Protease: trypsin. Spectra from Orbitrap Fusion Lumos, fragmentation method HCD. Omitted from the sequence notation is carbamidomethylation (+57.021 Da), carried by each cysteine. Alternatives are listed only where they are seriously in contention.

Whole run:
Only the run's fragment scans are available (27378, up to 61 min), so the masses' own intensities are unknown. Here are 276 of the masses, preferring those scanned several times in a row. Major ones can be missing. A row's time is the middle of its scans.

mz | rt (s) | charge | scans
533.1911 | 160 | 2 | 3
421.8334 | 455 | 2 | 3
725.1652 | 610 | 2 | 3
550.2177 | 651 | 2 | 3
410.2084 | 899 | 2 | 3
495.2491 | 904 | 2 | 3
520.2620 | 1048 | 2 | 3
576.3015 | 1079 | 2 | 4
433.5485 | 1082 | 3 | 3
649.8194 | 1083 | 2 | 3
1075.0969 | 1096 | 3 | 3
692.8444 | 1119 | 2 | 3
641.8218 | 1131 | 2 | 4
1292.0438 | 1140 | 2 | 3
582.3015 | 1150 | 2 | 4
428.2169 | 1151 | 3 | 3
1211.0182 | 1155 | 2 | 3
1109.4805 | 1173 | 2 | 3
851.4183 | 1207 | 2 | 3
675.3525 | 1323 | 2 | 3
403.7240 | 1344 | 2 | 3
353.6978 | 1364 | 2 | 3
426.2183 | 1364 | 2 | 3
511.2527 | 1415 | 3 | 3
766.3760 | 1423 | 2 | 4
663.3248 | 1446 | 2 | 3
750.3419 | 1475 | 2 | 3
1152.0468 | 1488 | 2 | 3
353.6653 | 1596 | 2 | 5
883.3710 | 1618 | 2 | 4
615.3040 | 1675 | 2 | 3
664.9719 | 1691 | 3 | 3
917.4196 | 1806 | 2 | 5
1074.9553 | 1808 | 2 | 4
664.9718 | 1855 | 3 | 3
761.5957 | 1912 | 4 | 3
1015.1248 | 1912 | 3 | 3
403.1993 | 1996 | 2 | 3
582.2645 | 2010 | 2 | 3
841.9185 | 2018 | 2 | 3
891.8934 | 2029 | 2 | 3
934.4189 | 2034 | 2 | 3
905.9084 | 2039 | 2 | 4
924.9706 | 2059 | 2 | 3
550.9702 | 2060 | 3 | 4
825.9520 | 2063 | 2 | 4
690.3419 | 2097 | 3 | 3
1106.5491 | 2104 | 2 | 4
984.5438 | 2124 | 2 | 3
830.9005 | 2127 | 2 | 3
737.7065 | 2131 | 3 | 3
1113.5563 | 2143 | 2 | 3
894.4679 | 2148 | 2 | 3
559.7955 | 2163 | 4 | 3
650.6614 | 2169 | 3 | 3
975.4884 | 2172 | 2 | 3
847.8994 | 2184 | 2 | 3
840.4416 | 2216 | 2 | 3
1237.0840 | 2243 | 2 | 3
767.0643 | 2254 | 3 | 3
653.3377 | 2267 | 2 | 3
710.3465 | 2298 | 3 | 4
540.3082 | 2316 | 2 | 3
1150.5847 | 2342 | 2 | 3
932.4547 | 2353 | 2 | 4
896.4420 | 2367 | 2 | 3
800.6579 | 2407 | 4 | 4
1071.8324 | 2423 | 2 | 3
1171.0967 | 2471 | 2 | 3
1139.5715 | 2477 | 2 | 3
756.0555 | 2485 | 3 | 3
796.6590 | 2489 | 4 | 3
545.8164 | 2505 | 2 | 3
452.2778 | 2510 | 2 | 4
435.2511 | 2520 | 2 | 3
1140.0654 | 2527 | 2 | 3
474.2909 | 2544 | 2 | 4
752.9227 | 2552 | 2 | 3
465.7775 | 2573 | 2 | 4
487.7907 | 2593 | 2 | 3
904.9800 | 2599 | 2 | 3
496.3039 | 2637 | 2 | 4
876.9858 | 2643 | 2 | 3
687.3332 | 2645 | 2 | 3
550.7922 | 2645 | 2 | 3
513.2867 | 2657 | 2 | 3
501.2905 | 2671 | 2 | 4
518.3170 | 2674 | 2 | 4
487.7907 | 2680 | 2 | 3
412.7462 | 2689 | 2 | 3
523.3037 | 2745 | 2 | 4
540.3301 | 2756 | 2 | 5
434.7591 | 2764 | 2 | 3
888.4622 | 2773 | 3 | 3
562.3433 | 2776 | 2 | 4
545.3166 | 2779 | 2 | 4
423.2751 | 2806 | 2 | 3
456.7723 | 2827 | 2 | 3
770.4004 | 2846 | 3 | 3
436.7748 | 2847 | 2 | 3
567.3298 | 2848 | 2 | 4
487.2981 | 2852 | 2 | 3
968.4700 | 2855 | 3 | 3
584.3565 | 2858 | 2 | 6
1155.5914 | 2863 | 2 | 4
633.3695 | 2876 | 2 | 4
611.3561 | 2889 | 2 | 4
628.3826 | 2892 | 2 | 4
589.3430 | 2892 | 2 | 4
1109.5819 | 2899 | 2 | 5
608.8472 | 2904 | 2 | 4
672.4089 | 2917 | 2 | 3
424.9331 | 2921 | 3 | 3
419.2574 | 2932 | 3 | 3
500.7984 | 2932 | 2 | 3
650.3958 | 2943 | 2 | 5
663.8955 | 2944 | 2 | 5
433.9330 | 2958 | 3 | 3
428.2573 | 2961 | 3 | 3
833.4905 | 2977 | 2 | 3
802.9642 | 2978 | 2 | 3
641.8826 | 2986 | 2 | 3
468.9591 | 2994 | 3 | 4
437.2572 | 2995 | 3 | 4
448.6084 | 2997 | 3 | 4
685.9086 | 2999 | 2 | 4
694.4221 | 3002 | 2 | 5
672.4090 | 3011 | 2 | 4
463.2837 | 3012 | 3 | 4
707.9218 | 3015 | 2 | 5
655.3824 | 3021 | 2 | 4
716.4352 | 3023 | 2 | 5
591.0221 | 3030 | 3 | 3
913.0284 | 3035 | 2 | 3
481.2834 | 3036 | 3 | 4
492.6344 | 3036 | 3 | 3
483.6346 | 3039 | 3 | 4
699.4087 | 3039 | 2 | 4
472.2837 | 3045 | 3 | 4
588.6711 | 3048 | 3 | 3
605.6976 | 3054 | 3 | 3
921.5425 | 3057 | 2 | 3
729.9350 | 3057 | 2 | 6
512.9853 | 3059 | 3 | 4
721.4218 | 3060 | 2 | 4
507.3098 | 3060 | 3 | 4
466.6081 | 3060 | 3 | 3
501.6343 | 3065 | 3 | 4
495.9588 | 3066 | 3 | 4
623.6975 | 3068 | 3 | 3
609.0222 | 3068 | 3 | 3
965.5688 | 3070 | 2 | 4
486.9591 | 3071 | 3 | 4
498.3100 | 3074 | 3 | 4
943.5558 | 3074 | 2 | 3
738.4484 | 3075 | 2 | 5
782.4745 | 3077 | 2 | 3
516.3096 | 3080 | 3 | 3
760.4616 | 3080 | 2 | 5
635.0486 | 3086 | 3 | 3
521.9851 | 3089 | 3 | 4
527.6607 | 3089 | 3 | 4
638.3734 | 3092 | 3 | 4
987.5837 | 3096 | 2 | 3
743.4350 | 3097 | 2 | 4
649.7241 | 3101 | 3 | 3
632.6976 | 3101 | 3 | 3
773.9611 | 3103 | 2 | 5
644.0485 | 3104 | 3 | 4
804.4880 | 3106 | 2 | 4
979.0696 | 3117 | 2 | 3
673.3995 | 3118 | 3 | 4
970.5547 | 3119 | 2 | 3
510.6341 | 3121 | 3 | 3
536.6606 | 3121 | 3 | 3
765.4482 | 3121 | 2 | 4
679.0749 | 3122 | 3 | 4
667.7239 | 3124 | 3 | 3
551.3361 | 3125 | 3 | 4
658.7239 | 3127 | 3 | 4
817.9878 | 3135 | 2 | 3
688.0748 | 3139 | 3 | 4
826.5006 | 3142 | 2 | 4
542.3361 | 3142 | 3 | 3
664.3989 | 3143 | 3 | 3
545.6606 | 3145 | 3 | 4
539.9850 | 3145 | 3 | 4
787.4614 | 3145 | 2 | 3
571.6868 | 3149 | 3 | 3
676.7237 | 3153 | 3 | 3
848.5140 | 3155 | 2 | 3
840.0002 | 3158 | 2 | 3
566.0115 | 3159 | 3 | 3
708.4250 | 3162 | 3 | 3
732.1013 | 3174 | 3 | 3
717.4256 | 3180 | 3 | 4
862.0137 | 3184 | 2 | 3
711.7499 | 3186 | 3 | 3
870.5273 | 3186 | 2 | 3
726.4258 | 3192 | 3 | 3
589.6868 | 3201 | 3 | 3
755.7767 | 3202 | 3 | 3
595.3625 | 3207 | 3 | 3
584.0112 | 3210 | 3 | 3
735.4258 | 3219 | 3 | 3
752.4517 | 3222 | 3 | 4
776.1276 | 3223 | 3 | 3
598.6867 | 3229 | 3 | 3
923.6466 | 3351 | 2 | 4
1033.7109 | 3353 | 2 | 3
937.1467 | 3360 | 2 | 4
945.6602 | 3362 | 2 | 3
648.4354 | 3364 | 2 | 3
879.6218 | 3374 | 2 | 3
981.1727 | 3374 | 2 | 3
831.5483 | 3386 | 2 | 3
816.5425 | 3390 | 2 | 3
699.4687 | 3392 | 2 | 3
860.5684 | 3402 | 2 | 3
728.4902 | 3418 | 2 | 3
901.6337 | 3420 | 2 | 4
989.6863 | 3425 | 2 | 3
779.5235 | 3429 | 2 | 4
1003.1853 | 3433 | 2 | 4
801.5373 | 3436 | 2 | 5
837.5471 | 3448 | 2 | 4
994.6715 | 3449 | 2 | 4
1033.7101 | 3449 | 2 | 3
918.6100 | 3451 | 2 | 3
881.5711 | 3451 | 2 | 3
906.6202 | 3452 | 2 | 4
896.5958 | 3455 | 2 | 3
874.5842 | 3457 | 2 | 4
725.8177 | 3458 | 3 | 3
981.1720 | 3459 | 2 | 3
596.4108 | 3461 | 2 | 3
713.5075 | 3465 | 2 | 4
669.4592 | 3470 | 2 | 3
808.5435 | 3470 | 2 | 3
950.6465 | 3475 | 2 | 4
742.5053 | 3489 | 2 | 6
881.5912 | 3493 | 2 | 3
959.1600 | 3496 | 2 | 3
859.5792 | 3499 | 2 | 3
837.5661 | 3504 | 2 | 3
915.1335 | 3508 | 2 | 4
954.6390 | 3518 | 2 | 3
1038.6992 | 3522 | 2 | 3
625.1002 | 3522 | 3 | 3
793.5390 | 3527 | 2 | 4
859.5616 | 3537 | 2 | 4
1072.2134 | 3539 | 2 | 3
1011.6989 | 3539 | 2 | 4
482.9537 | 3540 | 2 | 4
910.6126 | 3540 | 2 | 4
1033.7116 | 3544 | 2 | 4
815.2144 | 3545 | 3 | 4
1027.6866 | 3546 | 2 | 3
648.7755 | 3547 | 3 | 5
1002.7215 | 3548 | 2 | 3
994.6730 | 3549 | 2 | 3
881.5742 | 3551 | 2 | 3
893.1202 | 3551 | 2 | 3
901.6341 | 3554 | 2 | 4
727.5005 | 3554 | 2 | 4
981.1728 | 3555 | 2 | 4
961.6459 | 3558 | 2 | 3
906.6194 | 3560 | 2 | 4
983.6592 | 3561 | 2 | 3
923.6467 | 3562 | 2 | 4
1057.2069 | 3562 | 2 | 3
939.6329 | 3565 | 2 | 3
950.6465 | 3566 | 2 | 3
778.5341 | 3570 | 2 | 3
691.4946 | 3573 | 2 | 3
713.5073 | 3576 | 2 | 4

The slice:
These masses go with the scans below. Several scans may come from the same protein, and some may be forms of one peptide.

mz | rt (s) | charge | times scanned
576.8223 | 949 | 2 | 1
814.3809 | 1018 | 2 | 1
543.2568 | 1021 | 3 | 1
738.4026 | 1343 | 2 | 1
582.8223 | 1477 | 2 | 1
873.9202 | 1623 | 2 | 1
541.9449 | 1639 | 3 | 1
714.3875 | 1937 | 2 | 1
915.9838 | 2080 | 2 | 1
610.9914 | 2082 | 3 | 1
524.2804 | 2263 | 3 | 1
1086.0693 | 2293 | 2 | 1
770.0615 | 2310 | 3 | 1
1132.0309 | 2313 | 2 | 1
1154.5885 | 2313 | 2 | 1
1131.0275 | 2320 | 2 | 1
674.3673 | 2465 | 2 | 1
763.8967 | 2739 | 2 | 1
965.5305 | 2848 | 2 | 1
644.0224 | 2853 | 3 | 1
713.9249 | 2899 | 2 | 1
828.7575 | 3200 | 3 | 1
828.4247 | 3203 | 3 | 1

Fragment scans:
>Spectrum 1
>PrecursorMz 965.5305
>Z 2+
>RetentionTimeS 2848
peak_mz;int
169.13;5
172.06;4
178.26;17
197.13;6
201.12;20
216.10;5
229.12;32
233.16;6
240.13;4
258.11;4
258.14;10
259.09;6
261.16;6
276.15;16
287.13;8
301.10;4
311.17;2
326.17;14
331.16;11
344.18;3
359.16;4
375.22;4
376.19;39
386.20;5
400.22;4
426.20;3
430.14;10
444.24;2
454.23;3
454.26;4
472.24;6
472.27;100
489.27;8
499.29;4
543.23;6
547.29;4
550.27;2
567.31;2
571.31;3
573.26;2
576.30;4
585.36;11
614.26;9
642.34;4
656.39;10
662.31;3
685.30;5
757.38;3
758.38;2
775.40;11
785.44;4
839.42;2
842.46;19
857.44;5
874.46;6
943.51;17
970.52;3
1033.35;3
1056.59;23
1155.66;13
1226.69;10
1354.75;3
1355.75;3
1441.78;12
Suggested sequence: DLFISQAVLTGEALPVEK
Match confidence: 99%
Could also be: none
Fragment annotation: 169.13 internal PV-CO; 197.13 internal PV; 201.12 a2; 216.10 internal SQ; 229.12 b2; 233.16 internal LF-CO; 258.11 internal GEA; 258.14 y2-H2O; 261.16 internal LF; 276.15 y2; 287.13 internal SQA; 326.17 internal PVE; 359.16 internal TGEA; 375.22 y3; 376.19 b3; 386.20 internal SQAV; 400.22 internal ISQA; 454.26 y4-H2O; 472.27 y4; 489.27 b4; 576.30 b5; 585.36 y5; 656.39 y6; 757.38 b7-H2O; 758.38 b7-NH3; 775.40 b7; 785.44 y7; 842.46 y8; 857.44 b8-NH3; 874.46 b8; 943.51 y9; 970.52 b9-NH3; 1056.59 y10; 1155.66 y11; 1226.69 y12; 1354.75 y13; 1355.75 y13+i; 1441.78 y14

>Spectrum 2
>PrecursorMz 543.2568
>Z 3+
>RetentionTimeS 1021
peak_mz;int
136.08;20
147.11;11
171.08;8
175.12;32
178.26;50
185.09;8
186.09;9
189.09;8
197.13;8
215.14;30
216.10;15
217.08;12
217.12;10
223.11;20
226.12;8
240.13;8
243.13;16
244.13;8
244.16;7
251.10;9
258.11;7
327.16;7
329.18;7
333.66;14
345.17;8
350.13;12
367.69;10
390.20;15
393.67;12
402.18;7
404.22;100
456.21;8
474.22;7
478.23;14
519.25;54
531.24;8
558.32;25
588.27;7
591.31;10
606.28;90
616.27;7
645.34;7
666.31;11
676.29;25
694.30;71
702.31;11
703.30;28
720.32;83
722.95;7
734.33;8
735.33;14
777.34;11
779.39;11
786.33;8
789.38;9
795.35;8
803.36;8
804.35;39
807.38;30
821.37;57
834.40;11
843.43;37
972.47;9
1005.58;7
Suggested sequence: TDKEGYITNSDGTAR
Match confidence: 99%
Could also be: none
Fragment annotation: 136.08 imm. Y; 175.12 y1; 189.09 a2; 197.13 internal IT-H2O; 215.14 internal IT; 216.10 internal TN; 217.08 b2; 244.13 internal DK; 327.16 b3-H2O; 329.18 internal ITN; 345.17 b3; 350.13 internal EGY; 402.18 y8-H2O²⁺; 404.22 y4; 456.21 b4-H2O; 474.22 b4; 478.23 internal KEGY; 519.25 y5; 531.24 b5; 588.27 y6-H2O; 606.28 y6; 666.31 a6; 676.29 b6-H2O; 694.30 b6; 702.31 y7-H2O; 703.30 y7-NH3; 720.32 y7; 779.39 a7; 789.38 b7-H2O; 803.36 y8-H2O; 804.35 y8-NH3; 807.38 b7; 821.37 y8

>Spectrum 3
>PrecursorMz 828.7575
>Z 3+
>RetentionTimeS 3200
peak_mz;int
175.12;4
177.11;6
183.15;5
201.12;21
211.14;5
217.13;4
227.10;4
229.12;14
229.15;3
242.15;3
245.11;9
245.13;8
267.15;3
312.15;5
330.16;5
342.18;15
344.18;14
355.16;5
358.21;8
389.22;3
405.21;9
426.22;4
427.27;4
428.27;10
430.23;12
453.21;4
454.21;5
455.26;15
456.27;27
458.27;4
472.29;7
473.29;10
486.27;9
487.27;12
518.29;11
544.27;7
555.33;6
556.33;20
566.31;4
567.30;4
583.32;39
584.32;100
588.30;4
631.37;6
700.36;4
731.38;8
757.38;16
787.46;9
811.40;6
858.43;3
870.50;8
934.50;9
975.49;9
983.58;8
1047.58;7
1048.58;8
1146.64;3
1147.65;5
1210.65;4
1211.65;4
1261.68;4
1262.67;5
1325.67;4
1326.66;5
Suggested sequence: VETFSQIAPLAGFFFAGGVNPDAK via the M+1 peak
Match confidence: 90%
Could also be: none
Fragment annotation: 201.12 a2; 229.12 b2; 312.15 b3-H2O; 330.16 b3; 430.23 y4; 544.27 y5; 700.36 y7; 757.38 y8; 858.43 b8-H2O; 975.49 y10

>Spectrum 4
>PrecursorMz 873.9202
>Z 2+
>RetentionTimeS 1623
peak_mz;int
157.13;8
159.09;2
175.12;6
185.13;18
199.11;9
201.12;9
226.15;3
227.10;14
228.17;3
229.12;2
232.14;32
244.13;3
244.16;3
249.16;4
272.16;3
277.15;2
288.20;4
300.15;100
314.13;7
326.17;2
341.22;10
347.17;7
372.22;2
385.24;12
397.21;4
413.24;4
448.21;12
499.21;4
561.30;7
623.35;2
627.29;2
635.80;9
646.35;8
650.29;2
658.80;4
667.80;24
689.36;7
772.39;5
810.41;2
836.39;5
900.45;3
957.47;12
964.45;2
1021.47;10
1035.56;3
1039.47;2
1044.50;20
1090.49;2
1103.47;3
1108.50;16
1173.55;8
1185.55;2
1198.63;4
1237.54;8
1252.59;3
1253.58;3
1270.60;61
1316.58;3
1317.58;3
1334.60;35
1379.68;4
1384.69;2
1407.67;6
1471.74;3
Suggested sequence: LADLPESGQM[Oxidation]QLTDGR
Match confidence: 99%
Could also be: none
Fragment annotation: 157.13 a2; 175.12 y1; 185.13 b2; 199.11 internal PE-CO; 201.12 internal DL-CO; 227.10 internal PE; 229.12 internal DL; 232.14 y2; 272.16 a3; 300.15 b3; 314.13 internal PES; 326.17 internal DLP; 347.17 y3; 385.24 a4; 397.21 internal ADLP; 413.24 b4; 448.21 y4; 499.21 internal PESGQ; 561.30 y5; 635.80 y12-CH4SO²⁺; 658.80 y12-H2O²⁺; 667.80 y12²⁺; 689.36 y6; 772.39 y7-CH4SO; 836.39 y7; 900.45 y8-CH4SO; 957.47 y9-CH4SO; 964.45 y8; 1021.47 y9; 1044.50 y10-CH4SO; 1090.49 y10-H2O; 1108.50 y10; 1173.55 y11-CH4SO; 1237.54 y11; 1270.60 y12-CH4SO; 1316.58 y12-H2O; 1317.58 y12-NH3; 1334.60 y12

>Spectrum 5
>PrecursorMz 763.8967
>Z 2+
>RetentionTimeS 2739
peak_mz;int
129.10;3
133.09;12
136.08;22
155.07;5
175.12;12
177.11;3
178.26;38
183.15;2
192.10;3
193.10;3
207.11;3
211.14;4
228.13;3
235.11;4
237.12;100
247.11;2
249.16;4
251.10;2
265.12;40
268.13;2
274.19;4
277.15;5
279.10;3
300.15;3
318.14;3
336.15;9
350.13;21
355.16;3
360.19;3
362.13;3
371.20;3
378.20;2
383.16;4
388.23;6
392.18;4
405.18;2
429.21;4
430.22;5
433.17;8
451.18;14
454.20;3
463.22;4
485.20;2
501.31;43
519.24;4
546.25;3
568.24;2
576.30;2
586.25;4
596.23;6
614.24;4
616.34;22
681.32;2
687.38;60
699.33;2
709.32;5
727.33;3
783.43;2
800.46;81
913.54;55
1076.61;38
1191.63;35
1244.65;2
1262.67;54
Suggested sequence: TYADYLLADLNVR
Match confidence: 99%
Could also be: none
Fragment annotation: 136.08 imm. Y; 175.12 y1; 207.11 internal YA-CO; 228.13 internal LN; 235.11 internal YA; 237.12 a2; 247.11 b2-H2O; 249.16 internal YL-CO; 251.10 internal DY-CO; 265.12 b2; 274.19 y2; 277.15 internal YL; 279.10 internal DY; 300.15 internal LAD; 318.14 b3-H2O; 336.15 b3; 350.13 internal YAD; 371.20 y3-NH3; 388.23 y3; 392.18 internal DYL; 433.17 b4-H2O; 451.18 b4; 463.22 internal ADYL; 501.31 y4; 586.25 a5; 596.23 b5-H2O; 614.24 b5; 616.34 y5; 687.38 y6; 699.33 a6; 709.32 b6-H2O; 727.33 b6; 783.43 y7-NH3; 800.46 y7; 913.54 y8; 1076.61 y9; 1191.63 y10; 1244.65 y11-H2O; 1262.67 y11

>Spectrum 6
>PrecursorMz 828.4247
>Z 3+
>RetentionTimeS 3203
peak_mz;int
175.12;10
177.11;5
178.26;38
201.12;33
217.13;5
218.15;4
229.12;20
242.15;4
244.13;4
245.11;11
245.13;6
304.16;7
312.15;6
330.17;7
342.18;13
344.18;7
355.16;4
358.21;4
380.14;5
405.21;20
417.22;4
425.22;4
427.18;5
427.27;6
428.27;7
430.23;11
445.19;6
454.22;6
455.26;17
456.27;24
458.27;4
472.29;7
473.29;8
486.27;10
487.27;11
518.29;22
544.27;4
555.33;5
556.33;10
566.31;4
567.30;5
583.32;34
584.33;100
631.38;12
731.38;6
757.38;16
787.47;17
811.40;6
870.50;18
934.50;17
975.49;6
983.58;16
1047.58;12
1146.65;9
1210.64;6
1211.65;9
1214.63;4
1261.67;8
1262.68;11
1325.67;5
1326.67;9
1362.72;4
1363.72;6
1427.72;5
Suggested sequence: VETFSQIAPLAGFFFAGGVNPDAK
Match confidence: 90%
Could also be: none
Fragment annotation: 201.12 a2; 218.15 y2; 229.12 b2; 312.15 b3-H2O; 330.17 b3; 430.23 y4; 544.27 y5; 757.38 y8; 975.49 y10; 1214.63 b12

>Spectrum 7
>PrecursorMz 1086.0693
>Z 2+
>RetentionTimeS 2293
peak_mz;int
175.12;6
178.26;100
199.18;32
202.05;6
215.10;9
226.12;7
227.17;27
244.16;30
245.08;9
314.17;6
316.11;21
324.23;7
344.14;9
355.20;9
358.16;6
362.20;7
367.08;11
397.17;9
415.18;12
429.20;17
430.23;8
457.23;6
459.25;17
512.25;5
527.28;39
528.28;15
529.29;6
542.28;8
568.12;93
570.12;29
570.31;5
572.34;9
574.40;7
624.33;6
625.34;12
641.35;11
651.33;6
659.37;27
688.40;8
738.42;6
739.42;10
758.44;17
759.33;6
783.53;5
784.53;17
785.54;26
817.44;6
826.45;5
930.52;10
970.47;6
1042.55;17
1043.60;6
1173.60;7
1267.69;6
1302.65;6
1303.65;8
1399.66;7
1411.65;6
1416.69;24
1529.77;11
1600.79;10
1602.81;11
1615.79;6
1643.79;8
Suggested sequence: LLENEAAYSHIIELNVGGTK
Match confidence: 90%
Could also be: none
Fragment annotation: 199.18 a2; 227.17 b2; 362.20 y4; 688.40 y7; 817.44 y8; 930.52 y9; 1043.60 y10; 1267.69 y12

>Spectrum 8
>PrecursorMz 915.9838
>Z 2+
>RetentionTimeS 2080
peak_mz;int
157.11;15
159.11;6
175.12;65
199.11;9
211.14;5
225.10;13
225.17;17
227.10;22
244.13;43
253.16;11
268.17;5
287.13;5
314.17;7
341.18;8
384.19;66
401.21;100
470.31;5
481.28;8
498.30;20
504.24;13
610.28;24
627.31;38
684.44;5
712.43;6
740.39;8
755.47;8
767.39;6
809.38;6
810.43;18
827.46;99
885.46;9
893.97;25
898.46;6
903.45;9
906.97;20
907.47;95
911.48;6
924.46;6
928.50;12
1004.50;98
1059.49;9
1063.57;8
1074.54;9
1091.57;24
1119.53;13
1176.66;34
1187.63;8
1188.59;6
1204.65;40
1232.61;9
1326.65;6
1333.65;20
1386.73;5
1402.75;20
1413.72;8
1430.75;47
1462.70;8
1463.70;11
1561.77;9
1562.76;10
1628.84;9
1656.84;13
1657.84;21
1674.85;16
Suggested sequence: RLVETLDTYIPEPER
Match confidence: 99%
Could also be: none
Fragment annotation: 157.11 y1-H2O; 175.12 y1; 199.11 internal PE-CO; 211.14 internal IP; 227.10 internal PE; 253.16 b2-NH3; 287.13 y2-NH3; 384.19 y3-NH3; 401.21 y3; 470.31 a4; 481.28 b4-NH3; 498.30 b4; 610.28 y5-NH3; 627.31 y5; 684.44 a6; 712.43 b6; 740.39 y6; 810.43 b7-NH3; 827.46 b7; 903.45 y7; 906.97 precursor-H2O²⁺; 907.47 precursor-NH3²⁺; 911.48 b8-NH3; 928.50 b8; 1004.50 y8; 1063.57 a9; 1074.54 b9-NH3; 1091.57 b9; 1119.53 y9; 1176.66 a10; 1187.63 b10-NH3; 1204.65 b10; 1232.61 y10; 1333.65 y11; 1402.75 a12; 1413.72 b12-NH3; 1430.75 b12; 1462.70 y12; 1463.70 y12+i; 1561.77 y13; 1562.76 y13+i; 1628.84 a14; 1656.84 b14; 1657.84 y14-NH3; 1674.85 y14

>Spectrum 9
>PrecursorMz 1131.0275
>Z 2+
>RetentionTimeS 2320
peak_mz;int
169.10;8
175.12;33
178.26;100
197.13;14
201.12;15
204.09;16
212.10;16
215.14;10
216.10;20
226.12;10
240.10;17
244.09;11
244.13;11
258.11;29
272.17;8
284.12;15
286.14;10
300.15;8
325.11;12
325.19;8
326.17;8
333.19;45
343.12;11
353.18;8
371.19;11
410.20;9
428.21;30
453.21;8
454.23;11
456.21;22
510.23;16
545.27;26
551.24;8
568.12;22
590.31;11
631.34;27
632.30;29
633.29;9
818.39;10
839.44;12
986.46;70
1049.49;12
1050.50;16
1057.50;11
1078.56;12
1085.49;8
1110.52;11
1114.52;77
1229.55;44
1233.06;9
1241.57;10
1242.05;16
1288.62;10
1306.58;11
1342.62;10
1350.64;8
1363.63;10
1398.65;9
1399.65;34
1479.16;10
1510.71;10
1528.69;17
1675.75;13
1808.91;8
Suggested sequence: EQITNFEGLN[Deamidated]GAPAWSPDGTR
Match confidence: 99%
Could also be: none
Fragment annotation: 169.10 internal AP; 175.12 y1; 197.13 internal IT-H2O; 215.14 internal IT; 216.10 internal TN; 226.12 internal GAP; 240.10 b2-H2O; 244.09 internal N[Deamidated]GA; 258.11 b2; 286.14 internal GLN[Deamidated]; 300.15 internal EGL; 333.19 y3; 353.18 b3-H2O; 371.19 b3; 454.23 b4-H2O; 545.27 y5; 632.30 y6; 986.46 y9; 1057.50 y10; 1114.52 y11; 1229.55 y12; 1342.62 y13; 1399.65 y14; 1528.69 y15; 1675.75 y16

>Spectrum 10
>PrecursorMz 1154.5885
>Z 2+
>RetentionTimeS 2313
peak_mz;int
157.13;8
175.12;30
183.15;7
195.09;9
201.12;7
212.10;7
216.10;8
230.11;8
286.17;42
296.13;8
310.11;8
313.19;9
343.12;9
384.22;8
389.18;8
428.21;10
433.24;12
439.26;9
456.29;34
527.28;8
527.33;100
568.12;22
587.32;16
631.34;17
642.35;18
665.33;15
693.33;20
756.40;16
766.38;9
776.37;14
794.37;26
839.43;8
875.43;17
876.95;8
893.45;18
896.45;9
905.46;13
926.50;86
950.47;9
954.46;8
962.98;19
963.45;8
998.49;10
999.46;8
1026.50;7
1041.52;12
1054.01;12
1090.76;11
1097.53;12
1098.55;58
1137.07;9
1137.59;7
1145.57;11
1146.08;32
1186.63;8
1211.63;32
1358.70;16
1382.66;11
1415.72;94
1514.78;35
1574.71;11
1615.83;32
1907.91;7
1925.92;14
Suggested sequence: ALQAN[Deamidated]GHTVGFLGDGINDAPALR
Match confidence: 99%
Could also be: none
Fragment annotation: 157.13 a2; 175.12 y1; 195.09 internal GH; 201.12 internal TV; 296.13 internal GHT; 310.11 internal N[Deamidated]GH; 313.19 b3; 384.22 b4; 428.21 internal LQAN[Deamidated]; 439.26 y4-NH3; 456.29 y4; 527.33 y5; 642.35 y6; 665.33 a7; 693.33 b7; 756.40 y7; 766.38 a8; 776.37 b8-H2O; 794.37 b8; 875.43 b9-H2O; 876.95 y17²⁺; 893.45 b9; 896.45 y18-H2O²⁺; 905.46 y18²⁺; 926.50 y9; 950.47 b10; 954.46 y19-NH3²⁺; 962.98 y19²⁺; 998.49 y20²⁺; 1041.52 y10; 1054.01 y21-NH3²⁺; 1097.53 b11; 1098.55 y11; 1145.57 precursor-H2O²⁺; 1146.08 precursor-NH3²⁺; 1211.63 y12; 1358.70 y13; 1382.66 b14; 1415.72 y14; 1514.78 y15; 1615.83 y16; 1907.91 y19-NH3

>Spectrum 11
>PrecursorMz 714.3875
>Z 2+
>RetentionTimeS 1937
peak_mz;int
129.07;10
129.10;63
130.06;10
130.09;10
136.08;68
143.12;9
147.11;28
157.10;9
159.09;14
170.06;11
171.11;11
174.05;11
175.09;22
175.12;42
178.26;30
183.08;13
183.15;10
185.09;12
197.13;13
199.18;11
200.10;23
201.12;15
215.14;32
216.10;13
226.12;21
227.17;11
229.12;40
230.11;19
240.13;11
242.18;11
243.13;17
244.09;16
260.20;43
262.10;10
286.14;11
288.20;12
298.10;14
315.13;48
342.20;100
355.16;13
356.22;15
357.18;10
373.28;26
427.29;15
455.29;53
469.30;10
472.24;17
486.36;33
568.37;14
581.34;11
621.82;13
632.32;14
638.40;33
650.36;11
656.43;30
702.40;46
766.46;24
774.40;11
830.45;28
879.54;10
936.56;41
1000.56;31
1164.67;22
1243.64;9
Suggested sequence: AQDLGIQPM[Oxidation]AVIR
Match confidence: 99%
Could also be: none
Fragment annotation: 175.12 y1; 183.08 b2-NH3; 200.10 b2; 288.20 y2; 298.10 b3-NH3; 315.13 b3; 638.40 y6-CH4SO; 702.40 y6; 766.46 y7-CH4SO; 830.45 y7; 879.54 y8-CH4SO; 936.56 y9-CH4SO; 1000.56 y9; 1164.67 y11-CH4SO

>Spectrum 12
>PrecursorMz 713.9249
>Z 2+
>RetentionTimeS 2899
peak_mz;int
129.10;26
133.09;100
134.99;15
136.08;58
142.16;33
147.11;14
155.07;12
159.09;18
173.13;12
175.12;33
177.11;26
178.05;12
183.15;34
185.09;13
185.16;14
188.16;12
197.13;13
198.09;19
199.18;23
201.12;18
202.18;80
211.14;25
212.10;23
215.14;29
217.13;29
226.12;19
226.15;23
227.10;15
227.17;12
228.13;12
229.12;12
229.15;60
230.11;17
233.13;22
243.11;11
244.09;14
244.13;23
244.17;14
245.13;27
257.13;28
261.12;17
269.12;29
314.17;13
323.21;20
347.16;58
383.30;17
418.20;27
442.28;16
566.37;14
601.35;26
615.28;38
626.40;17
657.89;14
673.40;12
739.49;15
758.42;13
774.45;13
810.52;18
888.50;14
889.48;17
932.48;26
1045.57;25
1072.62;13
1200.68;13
Suggested sequence: LIQDFALALPGLR
Match confidence: 90%
Could also be: none
Fragment annotation: 175.12 y1; 199.18 a2; 227.17 b2; 442.28 y4; 626.40 y6; 739.49 y7; 810.52 y8; 1072.62 y10; 1200.68 y11

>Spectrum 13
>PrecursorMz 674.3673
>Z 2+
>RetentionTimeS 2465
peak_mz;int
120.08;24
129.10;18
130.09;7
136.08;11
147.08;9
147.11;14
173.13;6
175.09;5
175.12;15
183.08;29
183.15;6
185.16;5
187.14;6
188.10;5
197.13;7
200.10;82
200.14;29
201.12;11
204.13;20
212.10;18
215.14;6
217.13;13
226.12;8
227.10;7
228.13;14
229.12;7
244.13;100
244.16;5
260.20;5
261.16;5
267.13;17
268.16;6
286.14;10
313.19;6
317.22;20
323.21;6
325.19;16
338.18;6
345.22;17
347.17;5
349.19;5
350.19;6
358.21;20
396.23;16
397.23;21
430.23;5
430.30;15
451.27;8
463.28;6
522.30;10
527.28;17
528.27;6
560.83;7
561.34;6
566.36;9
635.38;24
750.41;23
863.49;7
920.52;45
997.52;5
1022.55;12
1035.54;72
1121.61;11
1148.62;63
Suggested sequence: AQIDGLDLALYR
Match confidence: 99%
Could also be: none
Fragment annotation: 136.08 imm. Y; 175.12 y1; 183.08 b2-NH3; 200.10 b2; 286.14 internal IDG; 313.19 b3; 338.18 y2; 451.27 y3; 522.30 y4; 635.38 y5; 750.41 y6; 863.49 y7; 920.52 y8; 1035.54 y9; 1148.62 y10

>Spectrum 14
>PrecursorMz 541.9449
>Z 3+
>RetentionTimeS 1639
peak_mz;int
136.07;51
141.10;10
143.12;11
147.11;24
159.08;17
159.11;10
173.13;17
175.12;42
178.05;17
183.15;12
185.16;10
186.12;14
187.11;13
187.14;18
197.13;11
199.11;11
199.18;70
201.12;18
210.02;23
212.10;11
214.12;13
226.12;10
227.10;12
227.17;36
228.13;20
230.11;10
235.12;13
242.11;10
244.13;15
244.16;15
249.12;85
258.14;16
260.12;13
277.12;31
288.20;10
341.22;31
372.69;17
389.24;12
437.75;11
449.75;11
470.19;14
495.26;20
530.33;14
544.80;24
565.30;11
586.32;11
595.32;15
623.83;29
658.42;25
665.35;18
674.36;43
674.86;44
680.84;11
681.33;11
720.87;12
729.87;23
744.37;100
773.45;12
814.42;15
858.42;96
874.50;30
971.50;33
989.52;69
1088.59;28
Suggested sequence: FETGTVDTDKELLR
Match confidence: 99%
Could also be: none
Fragment annotation: 175.12 y1; 242.11 internal TGT-H2O; 249.12 a2; 258.14 internal GTV; 260.12 internal TGT; 277.12 b2; 288.20 y2; 437.75 y7²⁺; 495.26 y8²⁺; 530.33 y4; 544.80 y9²⁺; 586.32 y10-H2O²⁺; 595.32 y10²⁺; 623.83 y11²⁺; 658.42 y5; 665.35 y12-H2O²⁺; 674.36 y12²⁺; 674.86 y12²⁺+i; 729.87 y13-H2O²⁺; 773.45 y6; 874.50 y7; 989.52 y8; 1088.59 y9

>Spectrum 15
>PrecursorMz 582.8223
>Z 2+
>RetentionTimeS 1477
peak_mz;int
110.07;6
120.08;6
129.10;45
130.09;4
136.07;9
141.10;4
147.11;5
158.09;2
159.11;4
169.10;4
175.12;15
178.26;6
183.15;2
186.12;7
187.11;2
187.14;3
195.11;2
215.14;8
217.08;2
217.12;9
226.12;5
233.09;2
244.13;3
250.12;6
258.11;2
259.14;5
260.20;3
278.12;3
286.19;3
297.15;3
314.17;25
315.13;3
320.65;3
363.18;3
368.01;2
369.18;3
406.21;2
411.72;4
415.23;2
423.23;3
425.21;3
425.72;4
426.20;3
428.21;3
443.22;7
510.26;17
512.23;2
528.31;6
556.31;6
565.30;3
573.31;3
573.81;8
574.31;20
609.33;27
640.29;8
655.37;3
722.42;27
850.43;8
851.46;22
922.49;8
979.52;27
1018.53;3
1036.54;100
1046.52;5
Suggested sequence: KGGAEIVSFTR
Match confidence: 99%
Could also be: none
Fragment annotation: 120.08 imm. F; 158.09 y1-NH3; 159.11 internal VS-CO; 169.10 b2-NH3; 175.12 y1; 186.12 b2; 187.11 internal VS; 226.12 b3-NH3; 258.11 internal GAE; 259.14 y2-NH3; 297.15 b4-NH3; 314.17 internal AEI; 315.13 internal GGAE; 406.21 y3-NH3; 415.23 a5; 423.23 y3; 425.21 b5-H2O; 426.20 b5-NH3; 443.22 b5; 510.26 y4; 528.31 a6; 556.31 b6; 573.81 precursor-H2O²⁺; 574.31 precursor-NH3²⁺; 609.33 y5; 655.37 b7; 722.42 y6; 851.46 y7; 922.49 y8; 979.52 y9; 1018.53 y10-H2O; 1036.54 y10

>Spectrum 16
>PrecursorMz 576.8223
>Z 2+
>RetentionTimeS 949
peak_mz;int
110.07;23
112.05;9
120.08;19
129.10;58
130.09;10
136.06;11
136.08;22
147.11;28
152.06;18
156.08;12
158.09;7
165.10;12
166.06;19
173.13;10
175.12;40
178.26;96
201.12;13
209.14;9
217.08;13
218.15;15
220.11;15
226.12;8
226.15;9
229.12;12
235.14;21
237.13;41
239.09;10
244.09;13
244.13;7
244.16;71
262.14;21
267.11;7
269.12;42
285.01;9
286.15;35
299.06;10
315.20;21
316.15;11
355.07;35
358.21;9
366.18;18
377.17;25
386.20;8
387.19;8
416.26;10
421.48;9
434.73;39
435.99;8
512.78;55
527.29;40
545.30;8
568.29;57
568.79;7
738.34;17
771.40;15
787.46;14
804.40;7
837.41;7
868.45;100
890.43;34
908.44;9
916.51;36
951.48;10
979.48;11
Suggested sequence: VHEVQQTIAK
Match confidence: 99%
Could also be: none
Fragment annotation: 110.07 imm. H; 129.10 y1-H2O; 130.09 y1-NH3; 147.11 y1; 201.12 y2-NH3; 209.14 a2; 218.15 y2; 237.13 b2; 366.18 b3; 527.29 y9²⁺; 787.46 y7; 804.40 b7-H2O; 916.51 y8
Likely also present: ERPPEEVAAR (2+, m/z 577.30): 175.12 y1; 286.15 b2; 416.26 y4; 545.30 y5; 738.34 b6; 771.40 y7; 837.41 b7; 868.45 y8; 908.44 b8; 979.48 b9

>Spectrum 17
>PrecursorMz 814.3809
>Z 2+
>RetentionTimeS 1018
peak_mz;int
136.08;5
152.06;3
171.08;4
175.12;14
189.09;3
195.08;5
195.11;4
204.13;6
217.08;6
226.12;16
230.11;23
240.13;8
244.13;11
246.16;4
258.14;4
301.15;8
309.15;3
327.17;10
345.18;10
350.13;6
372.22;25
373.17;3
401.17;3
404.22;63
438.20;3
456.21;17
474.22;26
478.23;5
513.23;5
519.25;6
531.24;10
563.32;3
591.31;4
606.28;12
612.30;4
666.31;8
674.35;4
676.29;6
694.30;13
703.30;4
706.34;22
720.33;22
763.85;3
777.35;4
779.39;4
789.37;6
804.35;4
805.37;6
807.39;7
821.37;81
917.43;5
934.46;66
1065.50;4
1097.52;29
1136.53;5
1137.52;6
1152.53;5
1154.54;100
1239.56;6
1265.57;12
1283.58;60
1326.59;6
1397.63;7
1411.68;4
Same neutral mass as scan 2, in a different charge state and at about the same time. Recurring here: scan 2's b6, b7, y1, y4, y5, y6, y7 and y8.
Suggested sequence: TDKEGYITNSDGTAR
Match confidence: 99%
Could also be: none
Fragment annotation: 136.08 imm. Y; 175.12 y1; 189.09 a2; 217.08 b2; 230.11 internal GTA; 240.13 internal KE-H2O; 244.13 internal DK; 246.16 y2; 258.14 internal KE; 327.17 b3-H2O; 345.18 b3; 350.13 internal EGY; 373.17 internal DKE; 404.22 y4; 456.21 b4-H2O; 474.22 b4; 478.23 internal KEGY; 513.23 b5-H2O; 519.25 y5; 531.24 b5; 606.28 y6; 666.31 a6; 676.29 b6-H2O; 694.30 b6; 703.30 y7-NH3; 706.34 y13²⁺; 720.33 y7; 763.85 y14²⁺; 779.39 a7; 789.37 b7-H2O; 804.35 y8-NH3; 805.37 precursor-H2O²⁺; 807.39 b7; 821.37 y8; 917.43 y9-NH3; 934.46 y9; 1097.52 y10; 1136.53 y11-H2O; 1137.52 y11-NH3; 1154.54 y11; 1265.57 y12-H2O; 1283.58 y12; 1411.68 y13

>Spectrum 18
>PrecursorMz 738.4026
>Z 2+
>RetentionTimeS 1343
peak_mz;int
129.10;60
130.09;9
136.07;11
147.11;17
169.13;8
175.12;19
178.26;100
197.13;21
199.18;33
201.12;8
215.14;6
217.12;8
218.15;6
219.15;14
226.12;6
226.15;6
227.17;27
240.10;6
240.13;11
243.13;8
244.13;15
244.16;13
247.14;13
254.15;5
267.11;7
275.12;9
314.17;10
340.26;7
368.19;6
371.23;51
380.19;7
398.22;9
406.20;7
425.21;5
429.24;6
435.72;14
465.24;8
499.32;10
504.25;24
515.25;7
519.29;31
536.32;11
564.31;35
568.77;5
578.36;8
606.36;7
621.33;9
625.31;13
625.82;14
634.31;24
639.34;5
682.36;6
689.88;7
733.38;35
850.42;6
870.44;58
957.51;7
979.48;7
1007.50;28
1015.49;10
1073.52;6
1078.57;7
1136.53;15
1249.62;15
Suggested sequence: IILEHHVDISGSR
Match confidence: 99%
Could also be: none
Fragment annotation: 175.12 y1; 199.18 a2; 227.17 b2; 340.26 b3; 380.19 internal LEH; 406.20 y4; 435.72 y8²⁺; 465.24 internal HVDI; 504.25 y9²⁺; 519.29 y5; 568.77 y10²⁺; 578.36 a5; 606.36 b5; 625.31 y11²⁺; 625.82 y11²⁺+i; 634.31 y6; 733.38 y7; 870.44 y8; 957.51 b8; 1007.50 y9; 1136.53 y10; 1249.62 y11

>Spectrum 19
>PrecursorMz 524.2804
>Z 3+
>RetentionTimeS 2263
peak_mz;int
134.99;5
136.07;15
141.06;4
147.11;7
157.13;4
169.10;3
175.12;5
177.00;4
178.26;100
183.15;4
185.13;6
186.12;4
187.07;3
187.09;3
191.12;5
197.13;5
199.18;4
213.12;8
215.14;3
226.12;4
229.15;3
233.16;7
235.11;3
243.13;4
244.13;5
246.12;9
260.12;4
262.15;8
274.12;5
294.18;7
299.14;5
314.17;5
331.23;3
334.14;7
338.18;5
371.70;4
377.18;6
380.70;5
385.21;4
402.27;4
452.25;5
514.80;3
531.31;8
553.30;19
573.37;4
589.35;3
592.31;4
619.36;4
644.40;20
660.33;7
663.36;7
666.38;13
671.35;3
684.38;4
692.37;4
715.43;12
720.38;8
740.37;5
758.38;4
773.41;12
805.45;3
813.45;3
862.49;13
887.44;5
Suggested sequence: ISHLGYSFITGTFK
Match confidence: 99%
Could also be: none
Fragment annotation: 136.07 imm. Y; 147.11 y1; 260.12 internal TGT; 294.18 y2; 338.18 b3; 452.25 y4; 553.30 y5; 666.38 y6; 671.35 b6; 740.37 b7-H2O; 758.38 b7; 813.45 y7; 887.44 b8-H2O

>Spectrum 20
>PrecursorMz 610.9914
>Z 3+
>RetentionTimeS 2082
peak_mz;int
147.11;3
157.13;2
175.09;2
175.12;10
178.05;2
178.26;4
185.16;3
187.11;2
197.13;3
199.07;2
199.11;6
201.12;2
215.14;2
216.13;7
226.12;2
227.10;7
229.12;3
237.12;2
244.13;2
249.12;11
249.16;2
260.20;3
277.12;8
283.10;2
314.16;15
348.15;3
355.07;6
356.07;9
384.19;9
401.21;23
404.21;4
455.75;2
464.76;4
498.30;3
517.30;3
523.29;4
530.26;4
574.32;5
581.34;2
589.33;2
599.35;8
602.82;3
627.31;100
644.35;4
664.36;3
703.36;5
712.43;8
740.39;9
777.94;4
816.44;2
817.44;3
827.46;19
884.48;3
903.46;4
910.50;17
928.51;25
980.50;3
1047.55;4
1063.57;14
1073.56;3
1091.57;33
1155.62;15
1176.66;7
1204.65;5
The same neutral mass as scan 8, at another charge and at about the same time. The peaks in common include scan 8's b8, b9, b10, y1, y3, y5, y6 and y7.
Suggested sequence: RLVETLDTYIPEPER
Match confidence: 99%
Could also be: none
Fragment annotation: 175.12 y1; 197.13 internal TL-H2O; 199.11 internal PE-CO; 201.12 internal VE-CO; 215.14 internal TL; 227.10 internal PE; 229.12 internal VE; 314.16 y5²⁺; 384.19 y3-NH3; 401.21 y3; 455.75 b8-H2O²⁺; 464.76 b8²⁺; 498.30 b4; 530.26 y4; 581.34 b5-H2O; 599.35 b5; 627.31 y5; 712.43 b6; 740.39 y6; 827.46 b7; 903.46 y7; 910.50 b8-H2O; 928.51 b8; 1063.57 a9; 1073.56 b9-H2O; 1091.57 b9; 1176.66 a10; 1204.65 b10

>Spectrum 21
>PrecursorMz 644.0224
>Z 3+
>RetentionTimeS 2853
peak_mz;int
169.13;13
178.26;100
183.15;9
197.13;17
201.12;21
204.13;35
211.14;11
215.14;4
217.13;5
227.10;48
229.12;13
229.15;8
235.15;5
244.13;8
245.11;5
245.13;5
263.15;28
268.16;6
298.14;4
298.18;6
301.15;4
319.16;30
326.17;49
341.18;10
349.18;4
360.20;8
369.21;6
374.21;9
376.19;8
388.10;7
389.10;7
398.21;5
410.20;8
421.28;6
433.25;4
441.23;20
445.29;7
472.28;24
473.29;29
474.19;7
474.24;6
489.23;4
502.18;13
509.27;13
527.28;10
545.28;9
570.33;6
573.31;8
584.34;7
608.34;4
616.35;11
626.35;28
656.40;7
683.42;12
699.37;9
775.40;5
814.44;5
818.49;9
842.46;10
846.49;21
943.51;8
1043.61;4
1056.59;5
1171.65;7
The same neutral mass as scan 1, at another charge and at about the same time. Recurring here: scan 1's b2, b3, b7, y4, y6, y8, y9 and y10.
Suggested sequence: DLFISQAVLTGEALPVEK
Match confidence: 90%
Could also be: none
Fragment annotation: 201.12 a2; 229.12 b2; 376.19 b3; 472.28 y4; 656.40 y6; 775.40 b7; 842.46 y8; 943.51 y9; 1056.59 y10

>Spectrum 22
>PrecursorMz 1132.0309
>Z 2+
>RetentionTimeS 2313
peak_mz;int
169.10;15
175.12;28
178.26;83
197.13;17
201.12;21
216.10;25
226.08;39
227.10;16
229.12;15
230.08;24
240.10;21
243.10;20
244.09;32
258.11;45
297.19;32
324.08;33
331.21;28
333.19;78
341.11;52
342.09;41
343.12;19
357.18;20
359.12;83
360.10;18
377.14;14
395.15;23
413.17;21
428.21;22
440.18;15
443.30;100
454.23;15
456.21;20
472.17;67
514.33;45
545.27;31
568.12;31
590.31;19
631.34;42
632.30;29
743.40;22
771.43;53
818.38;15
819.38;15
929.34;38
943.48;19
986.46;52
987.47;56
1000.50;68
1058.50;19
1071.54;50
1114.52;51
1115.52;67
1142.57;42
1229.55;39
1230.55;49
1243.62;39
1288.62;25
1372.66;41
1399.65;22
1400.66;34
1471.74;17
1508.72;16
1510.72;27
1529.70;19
Suggested sequence: EQITNFEGLN[Deamidated]GAPAWSPDGTR via the M+2 peak
Match confidence: 90%
Could also be: none
Fragment annotation: 175.12 y1; 240.10 b2-H2O; 244.09 internal N[Deamidated]GA; 258.11 b2; 333.19 y3; 357.18 internal LN[Deamidated]GA; 454.23 b4-H2O; 545.27 y5; 632.30 y6; 818.38 y7; 819.38 y7+i; 986.46 y9; 987.47 y9+i; 1114.52 y11; 1115.52 y11+i; 1229.55 y12; 1230.55 y12+i; 1399.65 y14; 1400.66 y14+i

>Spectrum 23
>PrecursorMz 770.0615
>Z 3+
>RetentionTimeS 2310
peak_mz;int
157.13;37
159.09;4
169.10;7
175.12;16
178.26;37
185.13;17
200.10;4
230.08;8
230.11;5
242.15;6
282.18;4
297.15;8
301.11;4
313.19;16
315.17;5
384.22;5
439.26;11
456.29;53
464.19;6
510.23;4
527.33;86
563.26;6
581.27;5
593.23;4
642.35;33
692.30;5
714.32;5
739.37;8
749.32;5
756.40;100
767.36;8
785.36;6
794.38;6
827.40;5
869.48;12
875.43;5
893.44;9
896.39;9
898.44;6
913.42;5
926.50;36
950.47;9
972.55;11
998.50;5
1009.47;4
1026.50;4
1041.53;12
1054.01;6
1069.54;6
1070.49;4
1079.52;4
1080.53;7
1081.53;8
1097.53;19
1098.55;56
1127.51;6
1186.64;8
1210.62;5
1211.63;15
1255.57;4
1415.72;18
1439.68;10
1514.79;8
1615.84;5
Same neutral mass as scan 10, in a different charge state and at about the same time. Shared peaks include that scan's y9, y10, y11, y12, y14, y15, y16 and y20²⁺.
Suggested sequence: ALQAN[Deamidated]GHTVGFLGDGINDAPALR
Match confidence: 95%
Could also be: none
Fragment annotation: 157.13 a2; 169.10 internal AP; 175.12 y1; 185.13 b2; 200.10 internal QA; 230.08 internal ND; 242.15 internal LQ; 282.18 internal PAL; 301.11 internal NDA; 313.19 b3; 384.22 b4; 439.26 y4-NH3; 456.29 y4; 527.33 y5; 642.35 y6; 739.37 y7-NH3; 756.40 y7; 794.38 b8; 869.48 y8; 875.43 b9-H2O; 893.44 b9; 926.50 y9; 950.47 b10; 998.50 y20²⁺; 1041.53 y10; 1054.01 y21-NH3²⁺; 1069.54 a11; 1079.52 b11-H2O; 1081.53 y11-NH3; 1097.53 b11; 1098.55 y11; 1210.62 b12; 1211.63 y12; 1415.72 y14; 1439.68 b15; 1514.79 y15; 1615.84 y16

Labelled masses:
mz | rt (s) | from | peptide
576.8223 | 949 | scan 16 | VHEVQQTIAK
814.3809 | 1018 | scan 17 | TDKEGYITNSDGTAR
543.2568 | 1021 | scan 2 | TDKEGYITNSDGTAR
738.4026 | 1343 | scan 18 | IILEHHVDISGSR
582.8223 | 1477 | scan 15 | KGGAEIVSFTR
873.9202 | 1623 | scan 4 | LADLPESGQM[Oxidation]QLTDGR
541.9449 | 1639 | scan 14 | FETGTVDTDKELLR
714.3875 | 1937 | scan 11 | AQDLGIQPM[Oxidation]AVIR
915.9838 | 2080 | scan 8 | RLVETLDTYIPEPER
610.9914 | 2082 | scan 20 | RLVETLDTYIPEPER
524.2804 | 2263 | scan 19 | ISHLGYSFITGTFK
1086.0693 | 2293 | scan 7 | LLENEAAYSHIIELNVGGTK
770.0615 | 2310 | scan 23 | ALQAN[Deamidated]GHTVGFLGDGINDAPALR
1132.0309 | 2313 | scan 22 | EQITNFEGLN[Deamidated]GAPAWSPDGTR via the M+2 peak
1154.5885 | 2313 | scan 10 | ALQAN[Deamidated]GHTVGFLGDGINDAPALR
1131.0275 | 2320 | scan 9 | EQITNFEGLN[Deamidated]GAPAWSPDGTR
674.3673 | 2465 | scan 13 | AQIDGLDLALYR
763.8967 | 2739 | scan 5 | TYADYLLADLNVR
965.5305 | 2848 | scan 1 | DLFISQAVLTGEALPVEK
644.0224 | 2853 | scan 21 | DLFISQAVLTGEALPVEK
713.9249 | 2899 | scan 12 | LIQDFALALPGLR
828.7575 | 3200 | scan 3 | VETFSQIAPLAGFFFAGGVNPDAK via the M+1 peak
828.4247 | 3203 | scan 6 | VETFSQIAPLAGFFFAGGVNPDAK